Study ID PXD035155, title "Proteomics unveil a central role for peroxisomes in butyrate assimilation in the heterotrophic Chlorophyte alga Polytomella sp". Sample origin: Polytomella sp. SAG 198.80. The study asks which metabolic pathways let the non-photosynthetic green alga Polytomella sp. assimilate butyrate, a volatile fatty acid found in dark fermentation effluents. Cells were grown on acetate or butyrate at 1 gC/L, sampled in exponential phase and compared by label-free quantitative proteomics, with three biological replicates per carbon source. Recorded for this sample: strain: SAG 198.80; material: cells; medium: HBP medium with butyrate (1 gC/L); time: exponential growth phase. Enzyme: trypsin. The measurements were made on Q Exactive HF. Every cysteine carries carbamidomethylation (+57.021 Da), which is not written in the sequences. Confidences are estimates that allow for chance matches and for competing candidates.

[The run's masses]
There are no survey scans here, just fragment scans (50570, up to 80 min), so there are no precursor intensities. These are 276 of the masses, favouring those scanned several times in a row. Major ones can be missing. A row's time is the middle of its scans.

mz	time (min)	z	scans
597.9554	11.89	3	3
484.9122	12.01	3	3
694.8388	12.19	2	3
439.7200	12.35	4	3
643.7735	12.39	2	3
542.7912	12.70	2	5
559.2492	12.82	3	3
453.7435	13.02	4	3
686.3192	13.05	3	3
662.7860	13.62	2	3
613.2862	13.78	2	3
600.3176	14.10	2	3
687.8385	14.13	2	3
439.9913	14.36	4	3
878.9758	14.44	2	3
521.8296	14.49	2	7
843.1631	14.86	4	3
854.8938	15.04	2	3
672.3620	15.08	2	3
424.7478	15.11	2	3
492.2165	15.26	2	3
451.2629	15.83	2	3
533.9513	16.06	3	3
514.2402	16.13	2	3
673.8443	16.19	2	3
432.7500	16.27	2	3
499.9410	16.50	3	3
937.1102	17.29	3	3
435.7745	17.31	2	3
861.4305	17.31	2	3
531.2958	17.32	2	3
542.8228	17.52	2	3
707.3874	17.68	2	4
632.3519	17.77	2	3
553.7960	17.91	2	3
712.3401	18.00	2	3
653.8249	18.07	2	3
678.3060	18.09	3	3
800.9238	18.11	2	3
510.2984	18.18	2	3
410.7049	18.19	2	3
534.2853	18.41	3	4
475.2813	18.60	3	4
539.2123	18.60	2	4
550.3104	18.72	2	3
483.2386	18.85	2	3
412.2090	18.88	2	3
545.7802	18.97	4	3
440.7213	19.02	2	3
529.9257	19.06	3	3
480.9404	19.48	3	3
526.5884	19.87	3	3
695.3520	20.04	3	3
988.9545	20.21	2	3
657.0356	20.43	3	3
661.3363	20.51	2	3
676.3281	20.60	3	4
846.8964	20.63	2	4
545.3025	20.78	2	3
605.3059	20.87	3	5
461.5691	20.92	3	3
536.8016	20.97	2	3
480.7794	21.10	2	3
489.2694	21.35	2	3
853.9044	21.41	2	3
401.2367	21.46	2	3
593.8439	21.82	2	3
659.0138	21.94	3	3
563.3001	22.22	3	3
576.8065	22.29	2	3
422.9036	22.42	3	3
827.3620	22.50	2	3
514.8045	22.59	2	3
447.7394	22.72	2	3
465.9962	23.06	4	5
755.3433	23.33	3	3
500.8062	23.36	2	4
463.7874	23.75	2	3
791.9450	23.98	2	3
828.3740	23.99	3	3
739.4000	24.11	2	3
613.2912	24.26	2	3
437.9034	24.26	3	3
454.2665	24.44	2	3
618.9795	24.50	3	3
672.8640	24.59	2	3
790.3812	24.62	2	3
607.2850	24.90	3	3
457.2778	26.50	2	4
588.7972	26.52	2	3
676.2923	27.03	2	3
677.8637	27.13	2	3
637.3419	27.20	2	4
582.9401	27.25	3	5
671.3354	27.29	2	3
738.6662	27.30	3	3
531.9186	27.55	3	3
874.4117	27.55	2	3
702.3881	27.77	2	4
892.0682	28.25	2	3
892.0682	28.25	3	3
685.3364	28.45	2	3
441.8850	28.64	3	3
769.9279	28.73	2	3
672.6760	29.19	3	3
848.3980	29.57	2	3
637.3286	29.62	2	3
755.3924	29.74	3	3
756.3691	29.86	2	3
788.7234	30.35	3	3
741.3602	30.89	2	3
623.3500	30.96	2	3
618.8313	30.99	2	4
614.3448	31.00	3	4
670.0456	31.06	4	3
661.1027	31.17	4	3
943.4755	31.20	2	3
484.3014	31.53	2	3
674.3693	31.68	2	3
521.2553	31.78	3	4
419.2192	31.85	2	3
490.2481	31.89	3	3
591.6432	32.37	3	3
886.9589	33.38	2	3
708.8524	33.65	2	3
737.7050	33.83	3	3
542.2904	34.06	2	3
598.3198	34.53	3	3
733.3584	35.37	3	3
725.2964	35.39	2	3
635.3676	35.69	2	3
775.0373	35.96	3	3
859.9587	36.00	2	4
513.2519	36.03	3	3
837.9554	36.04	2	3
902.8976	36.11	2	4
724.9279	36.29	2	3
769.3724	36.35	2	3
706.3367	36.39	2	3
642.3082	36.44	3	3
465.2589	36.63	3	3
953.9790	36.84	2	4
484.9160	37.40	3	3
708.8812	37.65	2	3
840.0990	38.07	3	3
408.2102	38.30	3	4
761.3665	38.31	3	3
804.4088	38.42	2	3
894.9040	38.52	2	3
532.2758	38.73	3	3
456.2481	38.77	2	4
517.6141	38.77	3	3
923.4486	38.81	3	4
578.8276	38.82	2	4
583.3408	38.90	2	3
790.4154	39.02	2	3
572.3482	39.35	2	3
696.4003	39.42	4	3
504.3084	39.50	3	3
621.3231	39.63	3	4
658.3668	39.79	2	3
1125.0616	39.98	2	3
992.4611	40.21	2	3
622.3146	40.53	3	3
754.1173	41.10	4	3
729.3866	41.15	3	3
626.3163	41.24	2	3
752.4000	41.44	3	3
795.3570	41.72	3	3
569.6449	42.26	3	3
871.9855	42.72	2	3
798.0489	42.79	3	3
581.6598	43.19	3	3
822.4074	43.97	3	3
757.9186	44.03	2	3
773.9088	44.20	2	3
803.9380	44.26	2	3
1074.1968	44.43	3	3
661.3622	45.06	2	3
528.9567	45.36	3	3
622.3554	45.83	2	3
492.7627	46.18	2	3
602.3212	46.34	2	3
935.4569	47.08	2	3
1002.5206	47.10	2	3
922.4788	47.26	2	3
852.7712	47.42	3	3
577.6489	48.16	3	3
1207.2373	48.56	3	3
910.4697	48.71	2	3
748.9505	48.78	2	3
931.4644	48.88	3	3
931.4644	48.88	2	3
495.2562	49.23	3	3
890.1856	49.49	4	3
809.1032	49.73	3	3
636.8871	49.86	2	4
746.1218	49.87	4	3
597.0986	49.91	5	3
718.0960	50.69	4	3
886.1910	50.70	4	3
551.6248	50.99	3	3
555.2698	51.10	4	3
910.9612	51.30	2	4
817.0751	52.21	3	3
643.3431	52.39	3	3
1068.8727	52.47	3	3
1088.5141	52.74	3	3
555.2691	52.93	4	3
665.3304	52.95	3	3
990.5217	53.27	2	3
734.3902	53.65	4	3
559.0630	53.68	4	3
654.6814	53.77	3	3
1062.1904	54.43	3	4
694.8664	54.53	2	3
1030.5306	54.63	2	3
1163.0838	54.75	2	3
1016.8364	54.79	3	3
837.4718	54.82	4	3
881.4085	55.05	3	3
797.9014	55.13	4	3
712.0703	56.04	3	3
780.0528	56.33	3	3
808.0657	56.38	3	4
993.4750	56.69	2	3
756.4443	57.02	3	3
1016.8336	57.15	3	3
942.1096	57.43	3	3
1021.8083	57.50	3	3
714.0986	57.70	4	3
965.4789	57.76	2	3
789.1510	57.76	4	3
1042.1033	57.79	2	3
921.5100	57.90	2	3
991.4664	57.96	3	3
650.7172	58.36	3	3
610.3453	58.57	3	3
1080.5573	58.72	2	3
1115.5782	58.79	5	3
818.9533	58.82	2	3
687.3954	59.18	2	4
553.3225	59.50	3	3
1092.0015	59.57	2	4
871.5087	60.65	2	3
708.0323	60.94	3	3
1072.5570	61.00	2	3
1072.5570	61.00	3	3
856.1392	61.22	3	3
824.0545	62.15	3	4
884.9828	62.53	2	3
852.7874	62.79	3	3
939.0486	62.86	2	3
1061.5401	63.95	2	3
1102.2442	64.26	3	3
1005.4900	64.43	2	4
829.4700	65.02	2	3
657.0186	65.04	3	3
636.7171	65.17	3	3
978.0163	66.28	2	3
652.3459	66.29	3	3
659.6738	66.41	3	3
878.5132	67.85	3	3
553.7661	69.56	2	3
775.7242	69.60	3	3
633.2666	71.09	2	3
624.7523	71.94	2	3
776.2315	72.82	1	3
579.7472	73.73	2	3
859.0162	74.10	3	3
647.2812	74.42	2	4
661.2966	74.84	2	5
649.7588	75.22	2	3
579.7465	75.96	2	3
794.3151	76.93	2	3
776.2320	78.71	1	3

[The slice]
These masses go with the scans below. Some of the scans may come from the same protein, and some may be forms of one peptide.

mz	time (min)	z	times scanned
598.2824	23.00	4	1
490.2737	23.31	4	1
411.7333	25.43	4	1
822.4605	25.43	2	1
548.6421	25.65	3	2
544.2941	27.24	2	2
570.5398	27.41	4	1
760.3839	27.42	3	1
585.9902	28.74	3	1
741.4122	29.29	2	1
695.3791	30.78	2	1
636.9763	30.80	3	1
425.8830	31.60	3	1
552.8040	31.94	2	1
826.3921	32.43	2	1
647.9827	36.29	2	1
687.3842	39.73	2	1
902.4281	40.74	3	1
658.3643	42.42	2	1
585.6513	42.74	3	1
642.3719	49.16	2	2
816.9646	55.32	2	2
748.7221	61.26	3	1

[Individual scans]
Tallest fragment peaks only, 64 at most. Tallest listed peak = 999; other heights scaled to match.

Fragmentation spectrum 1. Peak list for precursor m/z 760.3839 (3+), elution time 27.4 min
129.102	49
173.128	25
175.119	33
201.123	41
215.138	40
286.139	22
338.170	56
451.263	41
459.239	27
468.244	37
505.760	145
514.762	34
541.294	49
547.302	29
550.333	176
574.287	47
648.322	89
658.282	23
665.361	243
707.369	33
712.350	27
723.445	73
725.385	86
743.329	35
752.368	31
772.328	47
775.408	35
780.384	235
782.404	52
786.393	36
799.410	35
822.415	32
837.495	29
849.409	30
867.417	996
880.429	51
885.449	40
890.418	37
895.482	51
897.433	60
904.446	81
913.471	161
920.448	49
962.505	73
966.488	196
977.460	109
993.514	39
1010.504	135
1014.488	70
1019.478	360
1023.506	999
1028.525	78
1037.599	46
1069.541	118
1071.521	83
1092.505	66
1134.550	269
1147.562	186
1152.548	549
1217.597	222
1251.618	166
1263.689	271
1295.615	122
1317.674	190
Suggested sequence: ELKDKEGLDVEGVSDDVIYR
Confidence: 0.99
Protein: Phenylalanine--tRNA ligase beta subunit B1 domain-containing protein (PPAR00522_LOCUS6262, A0A7S0UUR9, Polytomella parva)
Fragment ions: {"y1": 175.119, "a2": 215.138, "internal GLD": 286.139, "y3": 451.263, "b4-H2O": 468.244, "b9-H2O++": 505.760, "b9++": 514.762, "y4": 550.333, "y5-NH3": 648.322, "y5": 665.361, "b6-H2O": 725.385, "y6": 780.384, "b7-H2O": 782.404, "y7-H2O": 849.409, "y7": 867.417, "b8-H2O": 895.482, "y16++": 897.433, "y8": 966.488, "b9-H2O": 1010.504, "y9": 1023.506, "b9": 1028.525, "y10-H2O": 1134.550, "y10": 1152.548, "y11": 1251.618}

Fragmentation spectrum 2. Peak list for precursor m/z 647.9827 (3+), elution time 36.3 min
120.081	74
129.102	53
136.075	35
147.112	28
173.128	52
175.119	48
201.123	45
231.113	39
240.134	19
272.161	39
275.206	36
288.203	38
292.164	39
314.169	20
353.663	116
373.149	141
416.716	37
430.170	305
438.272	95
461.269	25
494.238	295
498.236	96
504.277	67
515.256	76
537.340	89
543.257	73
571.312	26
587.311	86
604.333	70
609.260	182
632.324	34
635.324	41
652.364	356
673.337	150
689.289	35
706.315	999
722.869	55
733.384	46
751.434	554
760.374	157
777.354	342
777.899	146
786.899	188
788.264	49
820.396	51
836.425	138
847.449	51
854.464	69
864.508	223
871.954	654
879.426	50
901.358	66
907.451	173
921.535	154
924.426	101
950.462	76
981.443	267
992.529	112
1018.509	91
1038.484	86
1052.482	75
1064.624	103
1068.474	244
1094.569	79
Suggested sequence: FKDEIGALSGFAPDSTMR
Confidence: 0.90
Protein: Uncharacterized protein (PPAR00522_LOCUS15655, A0A7S0V736, Polytomella parva)
Fragment ions: {"imm F": 120.081, "y1": 175.119, "internal ALS": 272.161, "y6++": 353.663, "y4": 494.238, "y5": 609.260, "y6-NH3": 689.289, "y6": 706.315, "y7": 777.354, "y8": 924.426, "y9": 981.443, "b10": 1018.509, "y10": 1068.474}

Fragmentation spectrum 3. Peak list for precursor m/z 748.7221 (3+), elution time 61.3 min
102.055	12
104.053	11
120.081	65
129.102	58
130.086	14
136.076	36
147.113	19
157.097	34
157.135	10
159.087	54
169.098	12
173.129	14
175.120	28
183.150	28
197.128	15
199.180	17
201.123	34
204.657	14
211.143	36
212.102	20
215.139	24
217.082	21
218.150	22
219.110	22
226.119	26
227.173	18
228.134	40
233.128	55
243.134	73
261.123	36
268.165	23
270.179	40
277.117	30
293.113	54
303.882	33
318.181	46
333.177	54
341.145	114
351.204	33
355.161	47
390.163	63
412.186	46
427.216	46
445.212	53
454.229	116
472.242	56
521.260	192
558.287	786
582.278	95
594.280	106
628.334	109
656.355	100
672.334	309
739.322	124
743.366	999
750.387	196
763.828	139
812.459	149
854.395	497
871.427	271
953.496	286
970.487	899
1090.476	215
Suggested sequence: GVLSEAALAFESVVQANPQDAK
Confidence: 0.99
Protein: Peroxin-5 (PPAR00522_LOCUS6057, A0A7S0UUS6, Polytomella parva)
Fragment ions: {"imm E": 102.055, "imm F": 120.081, "a2": 129.102, "y1-NH3": 130.086, "y1": 147.113, "b2": 157.097, "y2-NH3": 201.123, "internal NP": 212.102, "internal SE": 217.082, "y2": 218.150, "internal PQ": 226.119, "internal VQ": 228.134, "b3": 270.179, "internal FE": 277.117, "y3": 333.177, "internal PQD": 341.145, "internal PQDA": 412.186, "y8-H2O++": 427.216, "y5": 558.287, "b7": 628.334, "y6": 672.334, "y7": 743.366, "b9": 812.459, "y8-NH3": 854.395, "y8": 871.427, "y9": 970.487}

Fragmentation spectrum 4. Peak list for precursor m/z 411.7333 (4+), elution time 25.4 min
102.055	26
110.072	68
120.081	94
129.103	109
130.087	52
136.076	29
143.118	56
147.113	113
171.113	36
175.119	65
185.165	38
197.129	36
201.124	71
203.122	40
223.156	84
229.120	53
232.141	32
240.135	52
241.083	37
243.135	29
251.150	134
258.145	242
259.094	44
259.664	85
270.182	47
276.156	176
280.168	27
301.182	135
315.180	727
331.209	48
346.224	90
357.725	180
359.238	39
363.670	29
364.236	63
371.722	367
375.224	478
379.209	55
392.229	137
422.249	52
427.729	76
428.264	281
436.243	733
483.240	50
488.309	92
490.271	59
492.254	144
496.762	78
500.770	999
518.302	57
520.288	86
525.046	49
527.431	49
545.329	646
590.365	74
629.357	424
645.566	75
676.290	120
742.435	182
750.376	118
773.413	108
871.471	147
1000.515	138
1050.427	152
Suggested sequence: HILHQLEEVGLVEK
Confidence: 0.99
Protein: Small ribosomal subunit protein eS19 (PPAR00522_LOCUS6168, A0A7S0UYS0, Polytomella parva)
Fragment ions: {"imm E": 102.055, "imm H": 110.072, "y1-H2O": 129.103, "y1-NH3": 130.087, "internal GL-CO": 143.118, "y1": 147.113, "internal GL": 171.113, "internal EV-CO": 201.124, "a2": 223.156, "internal EV": 229.120, "internal EE-H2O": 241.083, "internal LE": 243.135, "b2": 251.150, "y2-H2O": 258.145, "internal EE": 259.094, "internal VGL": 270.182, "y2": 276.156, "b5++": 315.180, "b3-H2O": 346.224, "b3": 364.236, "b6++": 371.722, "y3": 375.224, "internal LHQ": 379.209, "b7-NH3++": 427.729, "b7++": 436.243, "y4": 488.309, "b8-NH3++": 492.254, "b8++": 500.770, "y5": 545.329, "b5": 629.357, "b6": 742.435, "b7": 871.471, "b8": 1000.515}

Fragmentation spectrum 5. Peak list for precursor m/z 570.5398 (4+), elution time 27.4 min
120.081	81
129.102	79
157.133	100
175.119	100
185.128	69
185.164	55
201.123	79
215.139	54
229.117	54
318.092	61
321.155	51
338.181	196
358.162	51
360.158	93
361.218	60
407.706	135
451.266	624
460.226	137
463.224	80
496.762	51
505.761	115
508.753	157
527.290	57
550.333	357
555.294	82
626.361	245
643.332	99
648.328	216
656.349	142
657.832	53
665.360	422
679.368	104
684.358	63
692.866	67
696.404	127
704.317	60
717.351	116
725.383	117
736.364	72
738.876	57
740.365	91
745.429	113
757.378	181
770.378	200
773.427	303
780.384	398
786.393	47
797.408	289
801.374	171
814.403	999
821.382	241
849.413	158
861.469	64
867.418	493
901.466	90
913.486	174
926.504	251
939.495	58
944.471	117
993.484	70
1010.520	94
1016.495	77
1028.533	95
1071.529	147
Same neutral mass as scan 1, at another charge and at about the same time. Recurring here: that scan's b9, y1, y3, y4, y5, y6 and y7.
Suggested sequence: ELKDKEGLDVEGVSDDVIYR
Confidence: 0.99
Protein: Phenylalanine--tRNA ligase beta subunit B1 domain-containing protein (PPAR00522_LOCUS6262, A0A7S0UUR9, Polytomella parva)
Fragment ions: {"y1": 175.119, "a2": 215.139, "internal SDD": 318.092, "y2-NH3": 321.155, "y2": 338.181, "y3": 451.266, "b9-H2O++": 505.761, "y4": 550.333, "b10-H2O++": 555.294, "y5-NH3": 648.328, "y5": 665.360, "b6-H2O": 725.383, "y13++": 740.365, "y6": 780.384, "y7-H2O": 849.413, "y7": 867.418, "b8": 913.486, "b9-H2O": 1010.520, "b9": 1028.533}

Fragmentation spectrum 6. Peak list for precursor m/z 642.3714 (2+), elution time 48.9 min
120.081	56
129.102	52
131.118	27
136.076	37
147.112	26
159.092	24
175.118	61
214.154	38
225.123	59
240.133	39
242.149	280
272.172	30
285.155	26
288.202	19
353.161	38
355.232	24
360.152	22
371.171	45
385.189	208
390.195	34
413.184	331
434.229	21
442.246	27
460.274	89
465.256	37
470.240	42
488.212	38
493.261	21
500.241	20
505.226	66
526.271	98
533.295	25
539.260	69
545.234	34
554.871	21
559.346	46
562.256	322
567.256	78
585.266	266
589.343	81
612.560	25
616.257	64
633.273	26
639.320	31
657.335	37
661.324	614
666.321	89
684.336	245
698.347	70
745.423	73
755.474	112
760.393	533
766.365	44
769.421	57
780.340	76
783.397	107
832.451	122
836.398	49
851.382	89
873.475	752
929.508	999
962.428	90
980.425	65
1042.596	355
Suggested sequence: IQLPSWVDVVK
Confidence: 0.99
Protein: Small ribosomal subunit protein eS19 (PPAR00522_LOCUS6168, A0A7S0UYS0, Polytomella parva)
Fragment ions: {"y1-H2O": 129.102, "y1": 147.112, "imm W": 159.092, "a2": 214.154, "b2-NH3": 225.123, "b2": 242.149, "internal PSW-H2O": 353.161, "b3": 355.232, "internal PSW": 371.171, "y4": 460.274, "y8++": 465.256, "internal PSWV": 470.240, "internal SWVD": 488.212, "y5": 559.346, "internal PSWVD": 585.266, "internal PSWVDV": 684.336, "y6": 745.423, "y7": 832.451, "y8": 929.508, "y9": 1042.596}

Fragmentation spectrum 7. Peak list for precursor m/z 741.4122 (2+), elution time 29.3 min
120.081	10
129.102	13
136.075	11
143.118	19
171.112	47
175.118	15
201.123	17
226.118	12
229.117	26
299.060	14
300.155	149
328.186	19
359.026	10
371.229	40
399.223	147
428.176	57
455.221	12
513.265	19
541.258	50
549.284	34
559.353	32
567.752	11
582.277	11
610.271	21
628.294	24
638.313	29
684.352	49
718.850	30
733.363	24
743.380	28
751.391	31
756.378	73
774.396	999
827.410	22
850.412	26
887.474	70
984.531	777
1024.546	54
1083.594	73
Suggested sequence: AVEVVPIPQSDLSK
Confidence: 0.99
Protein: Uncharacterized protein (PPAR00522_LOCUS17148, A0A7S0VE09, Polytomella parva)
Fragment ions: {"y1-H2O": 129.102, "a2": 143.118, "b2": 171.112, "internal LS": 201.123, "internal PQ": 226.118, "internal VE": 229.117, "b3": 300.155, "internal VEV": 328.186, "a4": 371.229, "b4": 399.223, "internal PQSD": 428.176, "internal PQSDL": 541.258, "y5": 549.284, "internal PQSDLS": 628.294, "internal PIPQSD": 638.313, "y7-H2O": 756.378, "y7": 774.396, "y8": 887.474, "y9": 984.531, "y10": 1083.594}

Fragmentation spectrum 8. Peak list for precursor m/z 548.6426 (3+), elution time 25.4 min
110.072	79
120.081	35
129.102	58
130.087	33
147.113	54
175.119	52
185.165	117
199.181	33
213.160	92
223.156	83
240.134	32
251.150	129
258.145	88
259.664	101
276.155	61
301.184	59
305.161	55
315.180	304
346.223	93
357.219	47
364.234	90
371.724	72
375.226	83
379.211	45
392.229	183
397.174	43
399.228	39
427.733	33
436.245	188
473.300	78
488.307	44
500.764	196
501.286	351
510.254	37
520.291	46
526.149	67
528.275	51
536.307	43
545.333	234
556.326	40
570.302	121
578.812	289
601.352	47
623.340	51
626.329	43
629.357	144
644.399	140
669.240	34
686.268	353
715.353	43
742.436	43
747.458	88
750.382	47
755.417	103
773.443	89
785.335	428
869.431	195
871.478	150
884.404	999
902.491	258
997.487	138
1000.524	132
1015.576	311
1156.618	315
The same neutral mass as scan 4, in a different charge state and at about the same time. Recurring here: that scan's b7++, b8, b8++, y1, y2, y3, y4 and y5.
Suggested sequence: HILHQLEEVGLVEK
Confidence: 0.99
Protein: Small ribosomal subunit protein eS19 (PPAR00522_LOCUS6168, A0A7S0UYS0, Polytomella parva)
Fragment ions: {"imm H": 110.072, "y1-H2O": 129.102, "y1-NH3": 130.087, "y1": 147.113, "internal LV-CO": 185.165, "internal LV": 213.160, "a2": 223.156, "b2": 251.150, "y2-H2O": 258.145, "y2": 276.155, "b5++": 315.180, "b3-H2O": 346.223, "y3-H2O": 357.219, "b3": 364.234, "b6++": 371.724, "y3": 375.226, "internal LHQ": 379.211, "internal EVGL": 399.228, "b7-NH3++": 427.733, "b7++": 436.245, "a4": 473.300, "y4": 488.307, "b8++": 500.764, "b4": 501.286, "y5": 545.333, "b10-NH3++": 570.302, "b10++": 578.812, "b5": 629.357, "y6": 644.399, "b6": 742.436, "y7": 773.443, "b7": 871.478, "y8": 902.491, "b8": 1000.524, "y9": 1015.576, "b10": 1156.618}

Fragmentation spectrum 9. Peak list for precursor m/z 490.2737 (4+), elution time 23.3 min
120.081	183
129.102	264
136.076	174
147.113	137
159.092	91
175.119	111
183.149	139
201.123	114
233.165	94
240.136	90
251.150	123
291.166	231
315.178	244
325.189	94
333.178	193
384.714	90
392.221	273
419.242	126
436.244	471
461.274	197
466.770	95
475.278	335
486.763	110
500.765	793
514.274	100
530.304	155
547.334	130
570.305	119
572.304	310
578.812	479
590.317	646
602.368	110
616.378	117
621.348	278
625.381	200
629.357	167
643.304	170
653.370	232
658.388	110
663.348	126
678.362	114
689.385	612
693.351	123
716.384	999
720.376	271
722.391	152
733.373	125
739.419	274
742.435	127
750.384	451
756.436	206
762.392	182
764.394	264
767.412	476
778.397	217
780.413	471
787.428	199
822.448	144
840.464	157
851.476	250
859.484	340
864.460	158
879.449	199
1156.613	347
Against scan 8, this peptide measures about 314.16 Da heavier. Recurring here: that scan's b5, b5++, b6, b7++, b8++, b10, b10++ and y1. Shifted by that mass: that scan's y2 to 590.317 (y5 here), y3 to 689.385 (y6 here), y5 to 859.484 (y8 here).
Suggested sequence: HILHQLEEVGLVEKADK
Confidence: 0.99
Protein: Small ribosomal subunit protein eS19 (PPAR00522_LOCUS6168, A0A7S0UYS0, Polytomella parva)
Fragment ions: {"y1-H2O": 129.102, "y1": 147.113, "b2": 251.150, "b7+++": 291.166, "b5++": 315.178, "y3": 333.178, "b7++": 436.244, "y4": 461.274, "b8++": 500.765, "b10-NH3++": 570.305, "y5-H2O": 572.304, "b10++": 578.812, "y5": 590.317, "b5": 629.357, "y6": 689.385, "b6": 742.435, "b15-NH3++": 840.464, "y8": 859.484, "b10": 1156.613}

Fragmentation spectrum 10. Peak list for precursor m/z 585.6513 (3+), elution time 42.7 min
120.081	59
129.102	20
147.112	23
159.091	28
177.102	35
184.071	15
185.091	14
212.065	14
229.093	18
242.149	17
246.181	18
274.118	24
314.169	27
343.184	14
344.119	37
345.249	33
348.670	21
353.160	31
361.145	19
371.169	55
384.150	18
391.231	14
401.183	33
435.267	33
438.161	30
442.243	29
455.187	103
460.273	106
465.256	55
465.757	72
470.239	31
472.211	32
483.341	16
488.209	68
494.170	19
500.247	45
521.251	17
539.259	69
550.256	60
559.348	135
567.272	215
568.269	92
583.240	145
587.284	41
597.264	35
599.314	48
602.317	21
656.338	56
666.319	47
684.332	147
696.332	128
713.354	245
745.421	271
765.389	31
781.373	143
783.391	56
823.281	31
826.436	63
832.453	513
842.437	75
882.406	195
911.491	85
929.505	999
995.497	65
Compared with scan 6, the neutral mass is about 471.20 Da heavier. The peaks in common include that scan's y1, y4, y5, y6, y7, y8 and y8++. Moved by the same mass: scan 6's b2 to 713.354 (b6 here), b3 to 826.436 (b7 here).
Suggested sequence: NNDKIQLPSWVDVVK
Confidence: 0.99
Protein: Small ribosomal subunit protein eS19 (PPAR00522_LOCUS6168, A0A7S0UYS0, Polytomella parva)
Fragment ions: {"y1-H2O": 129.102, "y1": 147.112, "imm W": 159.091, "internal PS": 185.091, "b2-NH3": 212.065, "b2": 229.093, "internal IQ": 242.149, "y2": 246.181, "internal SW": 274.118, "internal VDV": 314.169, "b3": 344.119, "y3": 345.249, "b6-NH3++": 348.670, "internal PSW-H2O": 353.160, "internal PSW": 371.169, "internal WVD": 401.183, "b4-NH3": 455.187, "y4": 460.273, "y8++": 465.256, "internal PSWV": 470.239, "b4": 472.211, "internal SWVD": 488.209, "internal WVDV": 500.247, "y5": 559.348, "b5-NH3": 568.269, "internal PSWVDV": 684.332, "b6-NH3": 696.332, "b6": 713.354, "y6": 745.421, "b7": 826.436, "y7": 832.453, "y8-H2O": 911.491, "y8": 929.505}

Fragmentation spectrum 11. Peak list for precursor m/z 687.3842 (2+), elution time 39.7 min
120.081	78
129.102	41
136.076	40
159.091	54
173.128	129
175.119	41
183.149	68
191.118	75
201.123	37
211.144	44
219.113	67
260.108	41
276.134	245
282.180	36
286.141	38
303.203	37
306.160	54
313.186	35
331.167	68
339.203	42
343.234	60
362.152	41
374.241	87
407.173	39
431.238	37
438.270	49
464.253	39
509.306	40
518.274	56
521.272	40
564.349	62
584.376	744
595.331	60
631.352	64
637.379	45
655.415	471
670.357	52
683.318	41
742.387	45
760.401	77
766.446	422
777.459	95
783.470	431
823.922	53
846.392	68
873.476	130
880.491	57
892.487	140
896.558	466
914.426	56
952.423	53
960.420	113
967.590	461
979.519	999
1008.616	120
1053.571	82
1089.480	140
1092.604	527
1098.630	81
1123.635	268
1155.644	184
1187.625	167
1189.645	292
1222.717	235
Suggested sequence: AFGMAIQAPLAGVK
Confidence: 0.99
Protein: Uncharacterized protein (PPAR00522_LOCUS7447, A0A7S0UWT8, Polytomella parva)
Fragment ions: {"imm F": 120.081, "y1-H2O": 129.102, "internal PL-CO": 183.149, "a2": 191.118, "internal PL": 211.144, "b2": 219.113, "internal GMA": 260.108, "b3": 276.134, "internal APL": 282.180, "y3": 303.203, "internal AIQ": 313.186, "internal PLAG": 339.203, "y4": 374.241, "b4": 407.173, "internal PLAGV": 438.270, "y6": 584.376, "y7": 655.415, "y8-NH3": 766.446, "y8": 783.470, "y9": 896.558, "y10": 967.590, "b11-H2O": 1053.571, "y11": 1098.630, "y12": 1155.644}

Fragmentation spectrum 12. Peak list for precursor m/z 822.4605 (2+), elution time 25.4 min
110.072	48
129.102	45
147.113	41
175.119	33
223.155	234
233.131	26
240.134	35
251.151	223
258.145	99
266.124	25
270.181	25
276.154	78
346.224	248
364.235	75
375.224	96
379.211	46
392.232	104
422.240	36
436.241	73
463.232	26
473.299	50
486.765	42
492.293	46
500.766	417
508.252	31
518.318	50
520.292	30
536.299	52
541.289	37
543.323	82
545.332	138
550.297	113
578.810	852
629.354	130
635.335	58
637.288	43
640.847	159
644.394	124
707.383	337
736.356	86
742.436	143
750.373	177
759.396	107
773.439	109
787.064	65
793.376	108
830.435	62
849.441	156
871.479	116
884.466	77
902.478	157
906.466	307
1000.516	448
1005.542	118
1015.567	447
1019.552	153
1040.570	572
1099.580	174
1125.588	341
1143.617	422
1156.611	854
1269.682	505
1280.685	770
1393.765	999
Same neutral mass as scan 8, in a different charge state and at about the same time. The peaks in common include that scan's y1, y2, y3, y5, y6, y7, y8 and y9.
Suggested sequence: HILHQLEEVGLVEK
Confidence: 0.99
Protein: Small ribosomal subunit protein eS19 (PPAR00522_LOCUS6168, A0A7S0UYS0, Polytomella parva)
Fragment ions: {"imm H": 110.072, "y1-H2O": 129.102, "y1": 147.113, "a2": 223.155, "b2": 251.151, "y2-H2O": 258.145, "internal HQ": 266.124, "internal VGL": 270.181, "y2": 276.154, "b3-H2O": 346.224, "b3": 364.235, "y3": 375.224, "internal LHQ": 379.211, "b7++": 436.241, "internal ILHQ": 492.293, "b8++": 500.766, "internal HQLE": 508.252, "b9-H2O++": 541.289, "y5": 545.332, "b9++": 550.297, "b10++": 578.810, "b5": 629.354, "y11++": 640.847, "y6": 644.394, "b6": 742.436, "y7": 773.439, "b7": 871.479, "y8-H2O": 884.466, "y8": 902.478, "b8": 1000.516, "y9": 1015.567, "b9": 1099.580, "y10": 1143.617, "b10": 1156.611, "b11": 1269.682, "y11": 1280.685, "y12": 1393.765}

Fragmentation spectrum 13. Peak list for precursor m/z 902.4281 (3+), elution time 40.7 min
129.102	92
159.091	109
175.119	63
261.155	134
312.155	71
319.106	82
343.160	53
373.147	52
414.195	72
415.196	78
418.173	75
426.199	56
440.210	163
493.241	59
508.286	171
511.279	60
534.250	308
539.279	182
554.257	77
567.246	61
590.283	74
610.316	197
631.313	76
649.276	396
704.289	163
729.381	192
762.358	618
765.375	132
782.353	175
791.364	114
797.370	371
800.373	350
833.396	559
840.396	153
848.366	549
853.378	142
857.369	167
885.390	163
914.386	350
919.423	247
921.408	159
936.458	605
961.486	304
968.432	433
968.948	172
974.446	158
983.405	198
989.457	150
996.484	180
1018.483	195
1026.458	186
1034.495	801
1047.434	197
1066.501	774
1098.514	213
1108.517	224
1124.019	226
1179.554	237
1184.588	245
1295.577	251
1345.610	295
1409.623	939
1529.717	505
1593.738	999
Suggested sequence: not identified

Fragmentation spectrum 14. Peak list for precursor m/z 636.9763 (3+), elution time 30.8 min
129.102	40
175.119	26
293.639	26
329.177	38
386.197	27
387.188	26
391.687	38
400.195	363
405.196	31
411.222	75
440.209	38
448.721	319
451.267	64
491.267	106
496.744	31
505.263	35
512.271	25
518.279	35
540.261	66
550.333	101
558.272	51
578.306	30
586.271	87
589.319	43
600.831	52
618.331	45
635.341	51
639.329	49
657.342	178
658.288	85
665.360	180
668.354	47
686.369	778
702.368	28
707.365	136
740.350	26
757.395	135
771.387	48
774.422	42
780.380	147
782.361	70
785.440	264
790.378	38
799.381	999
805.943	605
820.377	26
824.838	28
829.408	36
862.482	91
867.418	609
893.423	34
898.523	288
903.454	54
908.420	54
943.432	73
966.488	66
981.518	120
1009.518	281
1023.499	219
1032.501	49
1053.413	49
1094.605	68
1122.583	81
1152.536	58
Relative to scan 1, this peptide measures about 370.22 Da lighter. Shared peaks include scan 1's y3, y4, y5, y6, y7, y8, y9 and y10.
Suggested sequence: DKEGLDVEGVSDDVIYR
Confidence: 0.99
Protein: Phenylalanine--tRNA ligase beta subunit B1 domain-containing protein (PPAR00522_LOCUS6262, A0A7S0UUR9, Polytomella parva)
Fragment ions: {"y1": 175.119, "y3": 451.267, "y4": 550.333, "y5": 665.360, "b7-NH3": 740.350, "y6": 780.380, "y7": 867.418, "b9": 943.432, "y8": 966.488, "y9": 1023.499, "y10": 1152.536}
Probably mixed in: HRYEVNPLIVPALEEK/3 at m/z 636.35, with y3 405.196, y4 518.279, b4 586.271, y5 589.319, y6 686.369, y7 785.440, b6 799.381, y8 898.523, b8 1009.518

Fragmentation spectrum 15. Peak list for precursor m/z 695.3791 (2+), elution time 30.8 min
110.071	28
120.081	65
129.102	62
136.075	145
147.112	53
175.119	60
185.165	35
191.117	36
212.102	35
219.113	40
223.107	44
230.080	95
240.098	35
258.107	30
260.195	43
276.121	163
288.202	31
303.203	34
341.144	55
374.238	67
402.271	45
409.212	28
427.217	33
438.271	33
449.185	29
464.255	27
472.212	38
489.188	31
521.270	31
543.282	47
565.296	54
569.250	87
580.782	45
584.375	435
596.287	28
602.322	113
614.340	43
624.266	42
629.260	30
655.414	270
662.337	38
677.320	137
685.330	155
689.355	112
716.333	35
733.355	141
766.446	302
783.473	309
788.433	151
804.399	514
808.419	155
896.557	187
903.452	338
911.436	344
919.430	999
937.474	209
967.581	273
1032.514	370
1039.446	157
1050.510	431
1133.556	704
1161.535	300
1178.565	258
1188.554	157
Compared with scan 11, this peptide measures about 15.99 Da heavier. Recurring here: that scan's b2, y3, y4, y6, y7, y8, y9 and y10.
Suggested sequence: AFGM(+15.99)AIQAPLAGVK
Confidence: 0.99
Protein: Uncharacterized protein (PPAR00522_LOCUS7447, A0A7S0UWT8, Polytomella parva)
Fragment ions: {"imm F": 120.081, "y1-H2O": 129.102, "y1": 147.112, "a2": 191.117, "b2": 219.113, "y3": 303.203, "y4": 374.238, "internal PLAGV": 438.271, "y6": 584.375, "y7": 655.414, "y8-NH3": 766.446, "y8": 783.473, "y9": 896.557, "b9": 903.452, "y10": 967.581}

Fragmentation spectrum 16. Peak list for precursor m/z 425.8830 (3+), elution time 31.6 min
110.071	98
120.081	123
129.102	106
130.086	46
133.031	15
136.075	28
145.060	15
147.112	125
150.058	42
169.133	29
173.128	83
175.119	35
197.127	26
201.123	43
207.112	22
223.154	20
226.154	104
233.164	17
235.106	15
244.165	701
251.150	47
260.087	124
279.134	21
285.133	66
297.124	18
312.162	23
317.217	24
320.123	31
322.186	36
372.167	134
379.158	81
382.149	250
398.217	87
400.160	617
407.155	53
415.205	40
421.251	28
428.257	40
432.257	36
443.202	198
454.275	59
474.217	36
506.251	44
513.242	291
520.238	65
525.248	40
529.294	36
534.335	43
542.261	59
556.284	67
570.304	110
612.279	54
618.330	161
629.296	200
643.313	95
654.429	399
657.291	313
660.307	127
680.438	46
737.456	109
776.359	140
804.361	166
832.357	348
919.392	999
Suggested sequence: KPRSM(+15.99)CGAAGPK
Confidence: 0.40
Protein: Uncharacterized protein (PPAR00522_LOCUS11162, A0A7S0V440, Polytomella parva), if the peptide is right
Fragment ions: {"y1-H2O": 129.102, "y1-NH3": 130.086, "y1": 147.112, "b2": 226.154, "y2": 244.165, "y7": 660.307, "b6": 776.359}

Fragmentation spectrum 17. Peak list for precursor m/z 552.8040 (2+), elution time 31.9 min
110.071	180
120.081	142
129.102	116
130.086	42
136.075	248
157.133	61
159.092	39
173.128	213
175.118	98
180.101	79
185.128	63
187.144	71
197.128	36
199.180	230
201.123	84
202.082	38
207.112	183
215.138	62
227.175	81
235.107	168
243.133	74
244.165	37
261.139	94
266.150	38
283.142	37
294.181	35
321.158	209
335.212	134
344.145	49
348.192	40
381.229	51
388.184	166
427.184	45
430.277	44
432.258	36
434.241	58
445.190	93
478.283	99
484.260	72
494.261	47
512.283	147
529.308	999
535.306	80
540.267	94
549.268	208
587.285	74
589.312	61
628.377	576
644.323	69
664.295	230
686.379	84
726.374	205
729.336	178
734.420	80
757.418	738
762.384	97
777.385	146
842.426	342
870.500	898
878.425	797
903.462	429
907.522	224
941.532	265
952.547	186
Suggested sequence: YALEVPSIGR
Confidence: 0.99
Protein: tRNA (guanine(26)-N(2))-dimethyltransferase (PPAR00522_LOCUS9927, A0A7S0UWQ1, Polytomella parva)
Fragment ions: {"imm Y": 136.075, "internal AL-CO": 157.133, "internal SI-CO": 173.128, "y1": 175.118, "internal AL": 185.128, "internal VP": 197.128, "internal SI": 201.123, "a2": 207.112, "internal LE-CO": 215.138, "b2": 235.107, "internal LE": 243.133, "b3": 348.192, "y4": 432.258, "y5-NH3": 512.283, "y5": 529.308, "y6": 628.377, "y7": 757.418, "y8": 870.500, "y9": 941.532}

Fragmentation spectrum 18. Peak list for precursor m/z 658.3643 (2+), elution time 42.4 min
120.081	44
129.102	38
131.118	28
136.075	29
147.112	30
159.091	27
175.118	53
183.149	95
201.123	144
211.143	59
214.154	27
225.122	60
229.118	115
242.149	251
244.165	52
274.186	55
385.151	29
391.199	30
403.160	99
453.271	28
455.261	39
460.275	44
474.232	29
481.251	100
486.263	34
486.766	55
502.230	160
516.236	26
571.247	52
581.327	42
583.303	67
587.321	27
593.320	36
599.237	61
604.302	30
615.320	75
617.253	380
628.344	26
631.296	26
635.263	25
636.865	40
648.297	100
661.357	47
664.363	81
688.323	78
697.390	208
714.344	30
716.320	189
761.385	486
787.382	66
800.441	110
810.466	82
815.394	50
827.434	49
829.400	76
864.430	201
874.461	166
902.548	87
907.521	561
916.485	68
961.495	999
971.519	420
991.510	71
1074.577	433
Compared with scan 6, this peptide measures about 31.99 Da heavier. The peaks in common include that scan's b2, y1 and y4. Moved by the same mass, divided by the ion's charge: that scan's y8 to 961.495, y8++ to 481.251, y9 to 1074.577.
Suggested sequence: IQLPSW(+31.99)VDVVK
Confidence: 0.85
Protein: Small ribosomal subunit protein eS19 (PPAR00522_LOCUS6168, A0A7S0UYS0, Polytomella parva)
Fragment ions: {"y1-H2O": 129.102, "y1": 147.112, "imm W": 159.091, "a2": 214.154, "b2-NH3": 225.122, "b2": 242.149, "internal PSW(+31.99)-H2O": 385.151, "internal PSW(+31.99)": 403.160, "y4": 460.275, "y8++": 481.251, "internal PSW(+31.99)V": 502.230, "internal PSW(+31.99)VD": 617.253, "internal PSW(+31.99)VDV": 716.320, "y8": 961.495, "y9": 1074.577}

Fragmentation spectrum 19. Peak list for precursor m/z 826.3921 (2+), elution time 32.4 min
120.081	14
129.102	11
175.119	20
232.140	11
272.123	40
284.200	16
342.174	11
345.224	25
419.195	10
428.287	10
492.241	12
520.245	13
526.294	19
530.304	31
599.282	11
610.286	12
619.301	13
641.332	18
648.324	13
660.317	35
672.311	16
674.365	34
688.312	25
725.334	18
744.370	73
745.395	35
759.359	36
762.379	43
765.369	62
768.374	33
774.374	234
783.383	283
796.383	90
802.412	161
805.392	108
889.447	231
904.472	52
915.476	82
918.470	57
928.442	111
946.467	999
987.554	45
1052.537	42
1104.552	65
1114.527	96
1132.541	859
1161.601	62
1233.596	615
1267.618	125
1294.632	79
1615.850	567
Suggested sequence: GDVFTWGSGSQGQLGR
Confidence: 0.99
Protein: Uncharacterized protein (PPAR00522_LOCUS15655, A0A7S0V736, Polytomella parva)
Fragment ions: {"imm F": 120.081, "y1": 175.119, "y2": 232.140, "b3": 272.123, "y3": 345.224, "b4": 419.195, "b5": 520.245, "y5": 530.304, "y6-NH3": 641.332, "b6-H2O": 688.312, "y7": 745.395, "y8": 802.412, "y9": 889.447, "y10": 946.467, "y11-H2O": 1114.527, "y11": 1132.541, "y12": 1233.596}

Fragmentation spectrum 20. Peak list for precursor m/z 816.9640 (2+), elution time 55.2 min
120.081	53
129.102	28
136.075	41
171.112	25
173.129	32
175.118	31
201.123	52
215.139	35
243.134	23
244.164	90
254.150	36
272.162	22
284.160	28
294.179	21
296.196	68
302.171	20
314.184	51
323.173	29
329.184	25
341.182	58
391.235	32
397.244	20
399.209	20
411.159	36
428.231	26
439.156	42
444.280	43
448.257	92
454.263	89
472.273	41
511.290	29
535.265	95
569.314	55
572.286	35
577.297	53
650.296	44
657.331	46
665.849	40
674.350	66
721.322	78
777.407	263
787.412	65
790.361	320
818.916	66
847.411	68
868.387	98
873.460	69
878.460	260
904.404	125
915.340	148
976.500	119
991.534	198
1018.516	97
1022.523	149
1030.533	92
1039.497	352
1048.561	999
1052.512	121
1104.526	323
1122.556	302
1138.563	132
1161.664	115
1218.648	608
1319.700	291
Suggested sequence: LSLTGLGLTSLEGFPK
Confidence: 0.99
Protein: U2A'/phosphoprotein 32 family A C-terminal domain-containing protein (PPAR00522_LOCUS3461, A0A7S0YF82, Polytomella parva)
Fragment ions: {"imm F": 120.081, "y1-H2O": 129.102, "a2": 173.129, "b2": 201.123, "y2": 244.164, "internal LTG-H2O": 254.150, "internal LTG": 272.162, "internal SLT-H2O": 284.160, "b3-H2O": 296.196, "internal SLT": 302.171, "internal TGLG": 329.184, "y3": 391.235, "b4-H2O": 397.244, "a5": 444.280, "y4": 448.257, "b5-H2O": 454.263, "b5": 472.273, "y5": 577.297, "y7": 777.407, "y8": 878.460, "y9": 991.534, "y10": 1048.561, "y11": 1161.664, "y13": 1319.700}

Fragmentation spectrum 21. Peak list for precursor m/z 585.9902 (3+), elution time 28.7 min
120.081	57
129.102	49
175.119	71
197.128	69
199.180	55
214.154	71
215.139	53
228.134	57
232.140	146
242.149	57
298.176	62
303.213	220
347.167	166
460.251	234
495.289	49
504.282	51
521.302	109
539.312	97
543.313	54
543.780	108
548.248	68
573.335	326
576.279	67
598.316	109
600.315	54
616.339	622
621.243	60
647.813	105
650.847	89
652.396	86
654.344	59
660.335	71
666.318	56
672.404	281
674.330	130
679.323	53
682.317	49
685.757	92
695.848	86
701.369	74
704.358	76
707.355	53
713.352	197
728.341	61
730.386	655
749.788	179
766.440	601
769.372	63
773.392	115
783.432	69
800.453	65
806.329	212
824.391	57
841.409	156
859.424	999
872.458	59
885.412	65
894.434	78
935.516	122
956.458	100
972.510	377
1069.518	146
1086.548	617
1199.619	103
Suggested sequence: QLLTTLNIENPTDKR
Confidence: 0.99
Protein: MSP domain-containing protein (PPAR00522_LOCUS792, A0A7S0UMP2, Polytomella parva)
Fragment ions: {"y1": 175.119, "internal LT-H2O": 197.128, "a2": 214.154, "internal LT": 215.139, "internal LN": 228.134, "b2": 242.149, "y2": 303.213, "b5-H2O": 539.312, "y9++": 543.780, "y10++": 600.315, "y5": 616.339, "y11++": 650.847, "b6-H2O": 652.396, "y12++": 701.369, "y6-NH3": 713.352, "y6": 730.386, "b7-H2O": 766.440, "y7-H2O": 841.409, "y7": 859.424, "y8": 972.510, "y9-NH3": 1069.518, "y9": 1086.548, "y10": 1199.619}
Probably mixed in: LIQSAADEGAQVILDGR/3 at m/z 585.98, with y2 232.140, y3 347.167, y4 460.251, y5 573.335, y6 672.404

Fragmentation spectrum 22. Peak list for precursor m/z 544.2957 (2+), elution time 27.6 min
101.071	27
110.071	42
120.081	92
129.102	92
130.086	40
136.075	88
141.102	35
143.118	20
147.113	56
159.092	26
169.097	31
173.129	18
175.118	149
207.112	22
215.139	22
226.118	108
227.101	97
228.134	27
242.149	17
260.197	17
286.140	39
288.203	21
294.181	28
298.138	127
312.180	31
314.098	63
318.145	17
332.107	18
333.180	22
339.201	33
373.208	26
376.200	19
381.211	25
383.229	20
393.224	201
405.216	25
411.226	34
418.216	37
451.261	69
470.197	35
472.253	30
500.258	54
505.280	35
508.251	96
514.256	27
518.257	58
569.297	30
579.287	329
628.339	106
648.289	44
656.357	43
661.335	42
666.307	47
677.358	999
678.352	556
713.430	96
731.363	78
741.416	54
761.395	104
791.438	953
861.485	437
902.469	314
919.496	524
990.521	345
Suggested sequence: APQIVADFAR
Confidence: 0.99
Protein: tRNA (guanine(26)-N(2))-dimethyltransferase (PPAR00522_LOCUS9927, A0A7S0UWQ1, Polytomella parva)
Fragment ions: {"imm Q": 101.071, "imm F": 120.081, "a2": 141.102, "b2": 169.097, "y1": 175.118, "internal PQ": 226.118, "internal QI": 242.149, "internal VAD": 286.140, "internal PQI": 339.201, "y3-NH3": 376.200, "y3": 393.224, "y4": 508.251, "y5": 579.287, "y6-NH3": 661.335, "b7-H2O": 677.358, "y6": 678.352, "y7": 791.438, "y8-NH3": 902.469, "y8": 919.496}

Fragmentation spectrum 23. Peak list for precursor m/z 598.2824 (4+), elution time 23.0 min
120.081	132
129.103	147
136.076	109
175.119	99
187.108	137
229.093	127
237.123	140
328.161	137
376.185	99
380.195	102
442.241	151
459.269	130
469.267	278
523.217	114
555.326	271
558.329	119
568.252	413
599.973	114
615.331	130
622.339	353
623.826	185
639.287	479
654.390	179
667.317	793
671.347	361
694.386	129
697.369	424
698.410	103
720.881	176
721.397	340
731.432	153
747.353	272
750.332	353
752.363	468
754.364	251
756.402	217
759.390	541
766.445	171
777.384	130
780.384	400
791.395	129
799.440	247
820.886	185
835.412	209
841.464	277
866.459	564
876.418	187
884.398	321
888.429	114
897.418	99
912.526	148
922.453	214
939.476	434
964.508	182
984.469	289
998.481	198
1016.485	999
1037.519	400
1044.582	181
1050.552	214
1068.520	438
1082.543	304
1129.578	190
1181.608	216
Suggested sequence: VPFYDQSCFEEEKKVEVEK
Confidence: 0.90
Protein: Uncharacterized protein (PPAR00522_LOCUS15655, A0A7S0V736, Polytomella parva)
Fragment ions: {"imm F": 120.081, "y1-H2O": 129.103, "imm Y": 136.076, "y10++": 623.826, "y11++": 697.369, "y6": 731.432, "b6": 750.332, "y12++": 777.384, "y13++": 820.886, "y14-NH3++": 876.418}

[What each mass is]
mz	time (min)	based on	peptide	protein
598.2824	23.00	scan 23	VPFYDQSCFEEEKKVEVEK	Uncharacterized protein (A0A7S0V736)
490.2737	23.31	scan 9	HILHQLEEVGLVEKADK	Small ribosomal subunit protein eS19 (A0A7S0UYS0)
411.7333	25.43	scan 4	HILHQLEEVGLVEK	Small ribosomal subunit protein eS19 (A0A7S0UYS0)
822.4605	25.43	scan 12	HILHQLEEVGLVEK	Small ribosomal subunit protein eS19 (A0A7S0UYS0)
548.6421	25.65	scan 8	HILHQLEEVGLVEK	Small ribosomal subunit protein eS19 (A0A7S0UYS0)
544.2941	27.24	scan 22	APQIVADFAR	tRNA (guanine(26)-N(2))-dimethyltransferase (A0A7S0UWQ1)
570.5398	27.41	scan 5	ELKDKEGLDVEGVSDDVIYR	Phenylalanine--tRNA ligase beta subunit B1 domain-containing protein (A0A7S0UUR9)
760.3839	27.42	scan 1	ELKDKEGLDVEGVSDDVIYR	Phenylalanine--tRNA ligase beta subunit B1 domain-containing protein (A0A7S0UUR9)
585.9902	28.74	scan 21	QLLTTLNIENPTDKR	MSP domain-containing protein (A0A7S0UMP2)
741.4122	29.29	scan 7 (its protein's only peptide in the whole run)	AVEVVPIPQSDLSK	Uncharacterized protein (A0A7S0VE09) (rests on one peptide)
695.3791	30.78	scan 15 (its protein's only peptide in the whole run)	AFGM(+15.99)AIQAPLAGVK	Uncharacterized protein (A0A7S0UWT8) (rests on one peptide)
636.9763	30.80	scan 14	DKEGLDVEGVSDDVIYR	Phenylalanine--tRNA ligase beta subunit B1 domain-containing protein (A0A7S0UUR9)
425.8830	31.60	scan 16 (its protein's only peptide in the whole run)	KPRSM(+15.99)CGAAGPK (only a guess)	Uncharacterized protein (A0A7S0V440), if the peptide is right (rests on one peptide)
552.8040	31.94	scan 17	YALEVPSIGR	tRNA (guanine(26)-N(2))-dimethyltransferase (A0A7S0UWQ1)
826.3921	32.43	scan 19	GDVFTWGSGSQGQLGR	Uncharacterized protein (A0A7S0V736)
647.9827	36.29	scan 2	FKDEIGALSGFAPDSTMR	Uncharacterized protein (A0A7S0V736)
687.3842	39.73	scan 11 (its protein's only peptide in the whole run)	AFGMAIQAPLAGVK	Uncharacterized protein (A0A7S0UWT8) (rests on one peptide)
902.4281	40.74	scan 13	unknown	-
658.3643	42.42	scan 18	IQLPSW(+31.99)VDVVK	Small ribosomal subunit protein eS19 (A0A7S0UYS0)
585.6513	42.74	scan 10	NNDKIQLPSWVDVVK	Small ribosomal subunit protein eS19 (A0A7S0UYS0)
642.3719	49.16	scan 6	IQLPSWVDVVK	Small ribosomal subunit protein eS19 (A0A7S0UYS0)
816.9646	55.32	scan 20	LSLTGLGLTSLEGFPK	U2A'/phosphoprotein 32 family A C-terminal domain-containing protein (A0A7S0YF82)
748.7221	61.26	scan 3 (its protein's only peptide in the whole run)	GVLSEAALAFESVVQANPQDAK	Peroxin-5 (A0A7S0UUS6) (rests on one peptide)

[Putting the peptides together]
- Scans 1, 5 and 14: 2 peptides of Phenylalanine--tRNA ligase beta subunit B1 domain-containing protein (PPAR00522_LOCUS6262, A0A7S0UUR9, Polytomella parva). These scans cover residues 83-102 of its 149 residues.
- Scans 2, 19 and 23: 3 peptides of Uncharacterized protein (PPAR00522_LOCUS15655, A0A7S0V736, Polytomella parva). These scans cover residues 475-492 and 525-559 of its 594 residues.
- Scans 4, 6, 8, 9, 10, 12 and 18: 4 peptides of Small ribosomal subunit protein eS19 (PPAR00522_LOCUS6168, A0A7S0UYS0, Polytomella parva). These scans cover residues 27-41 and 106-122 of its 142 residues.
- Scans 17 and 22: 2 peptides of tRNA (guanine(26)-N(2))-dimethyltransferase (PPAR00522_LOCUS9927, A0A7S0UWQ1, Polytomella parva). These scans cover residues 132-141 and 489-498 of its 554 residues.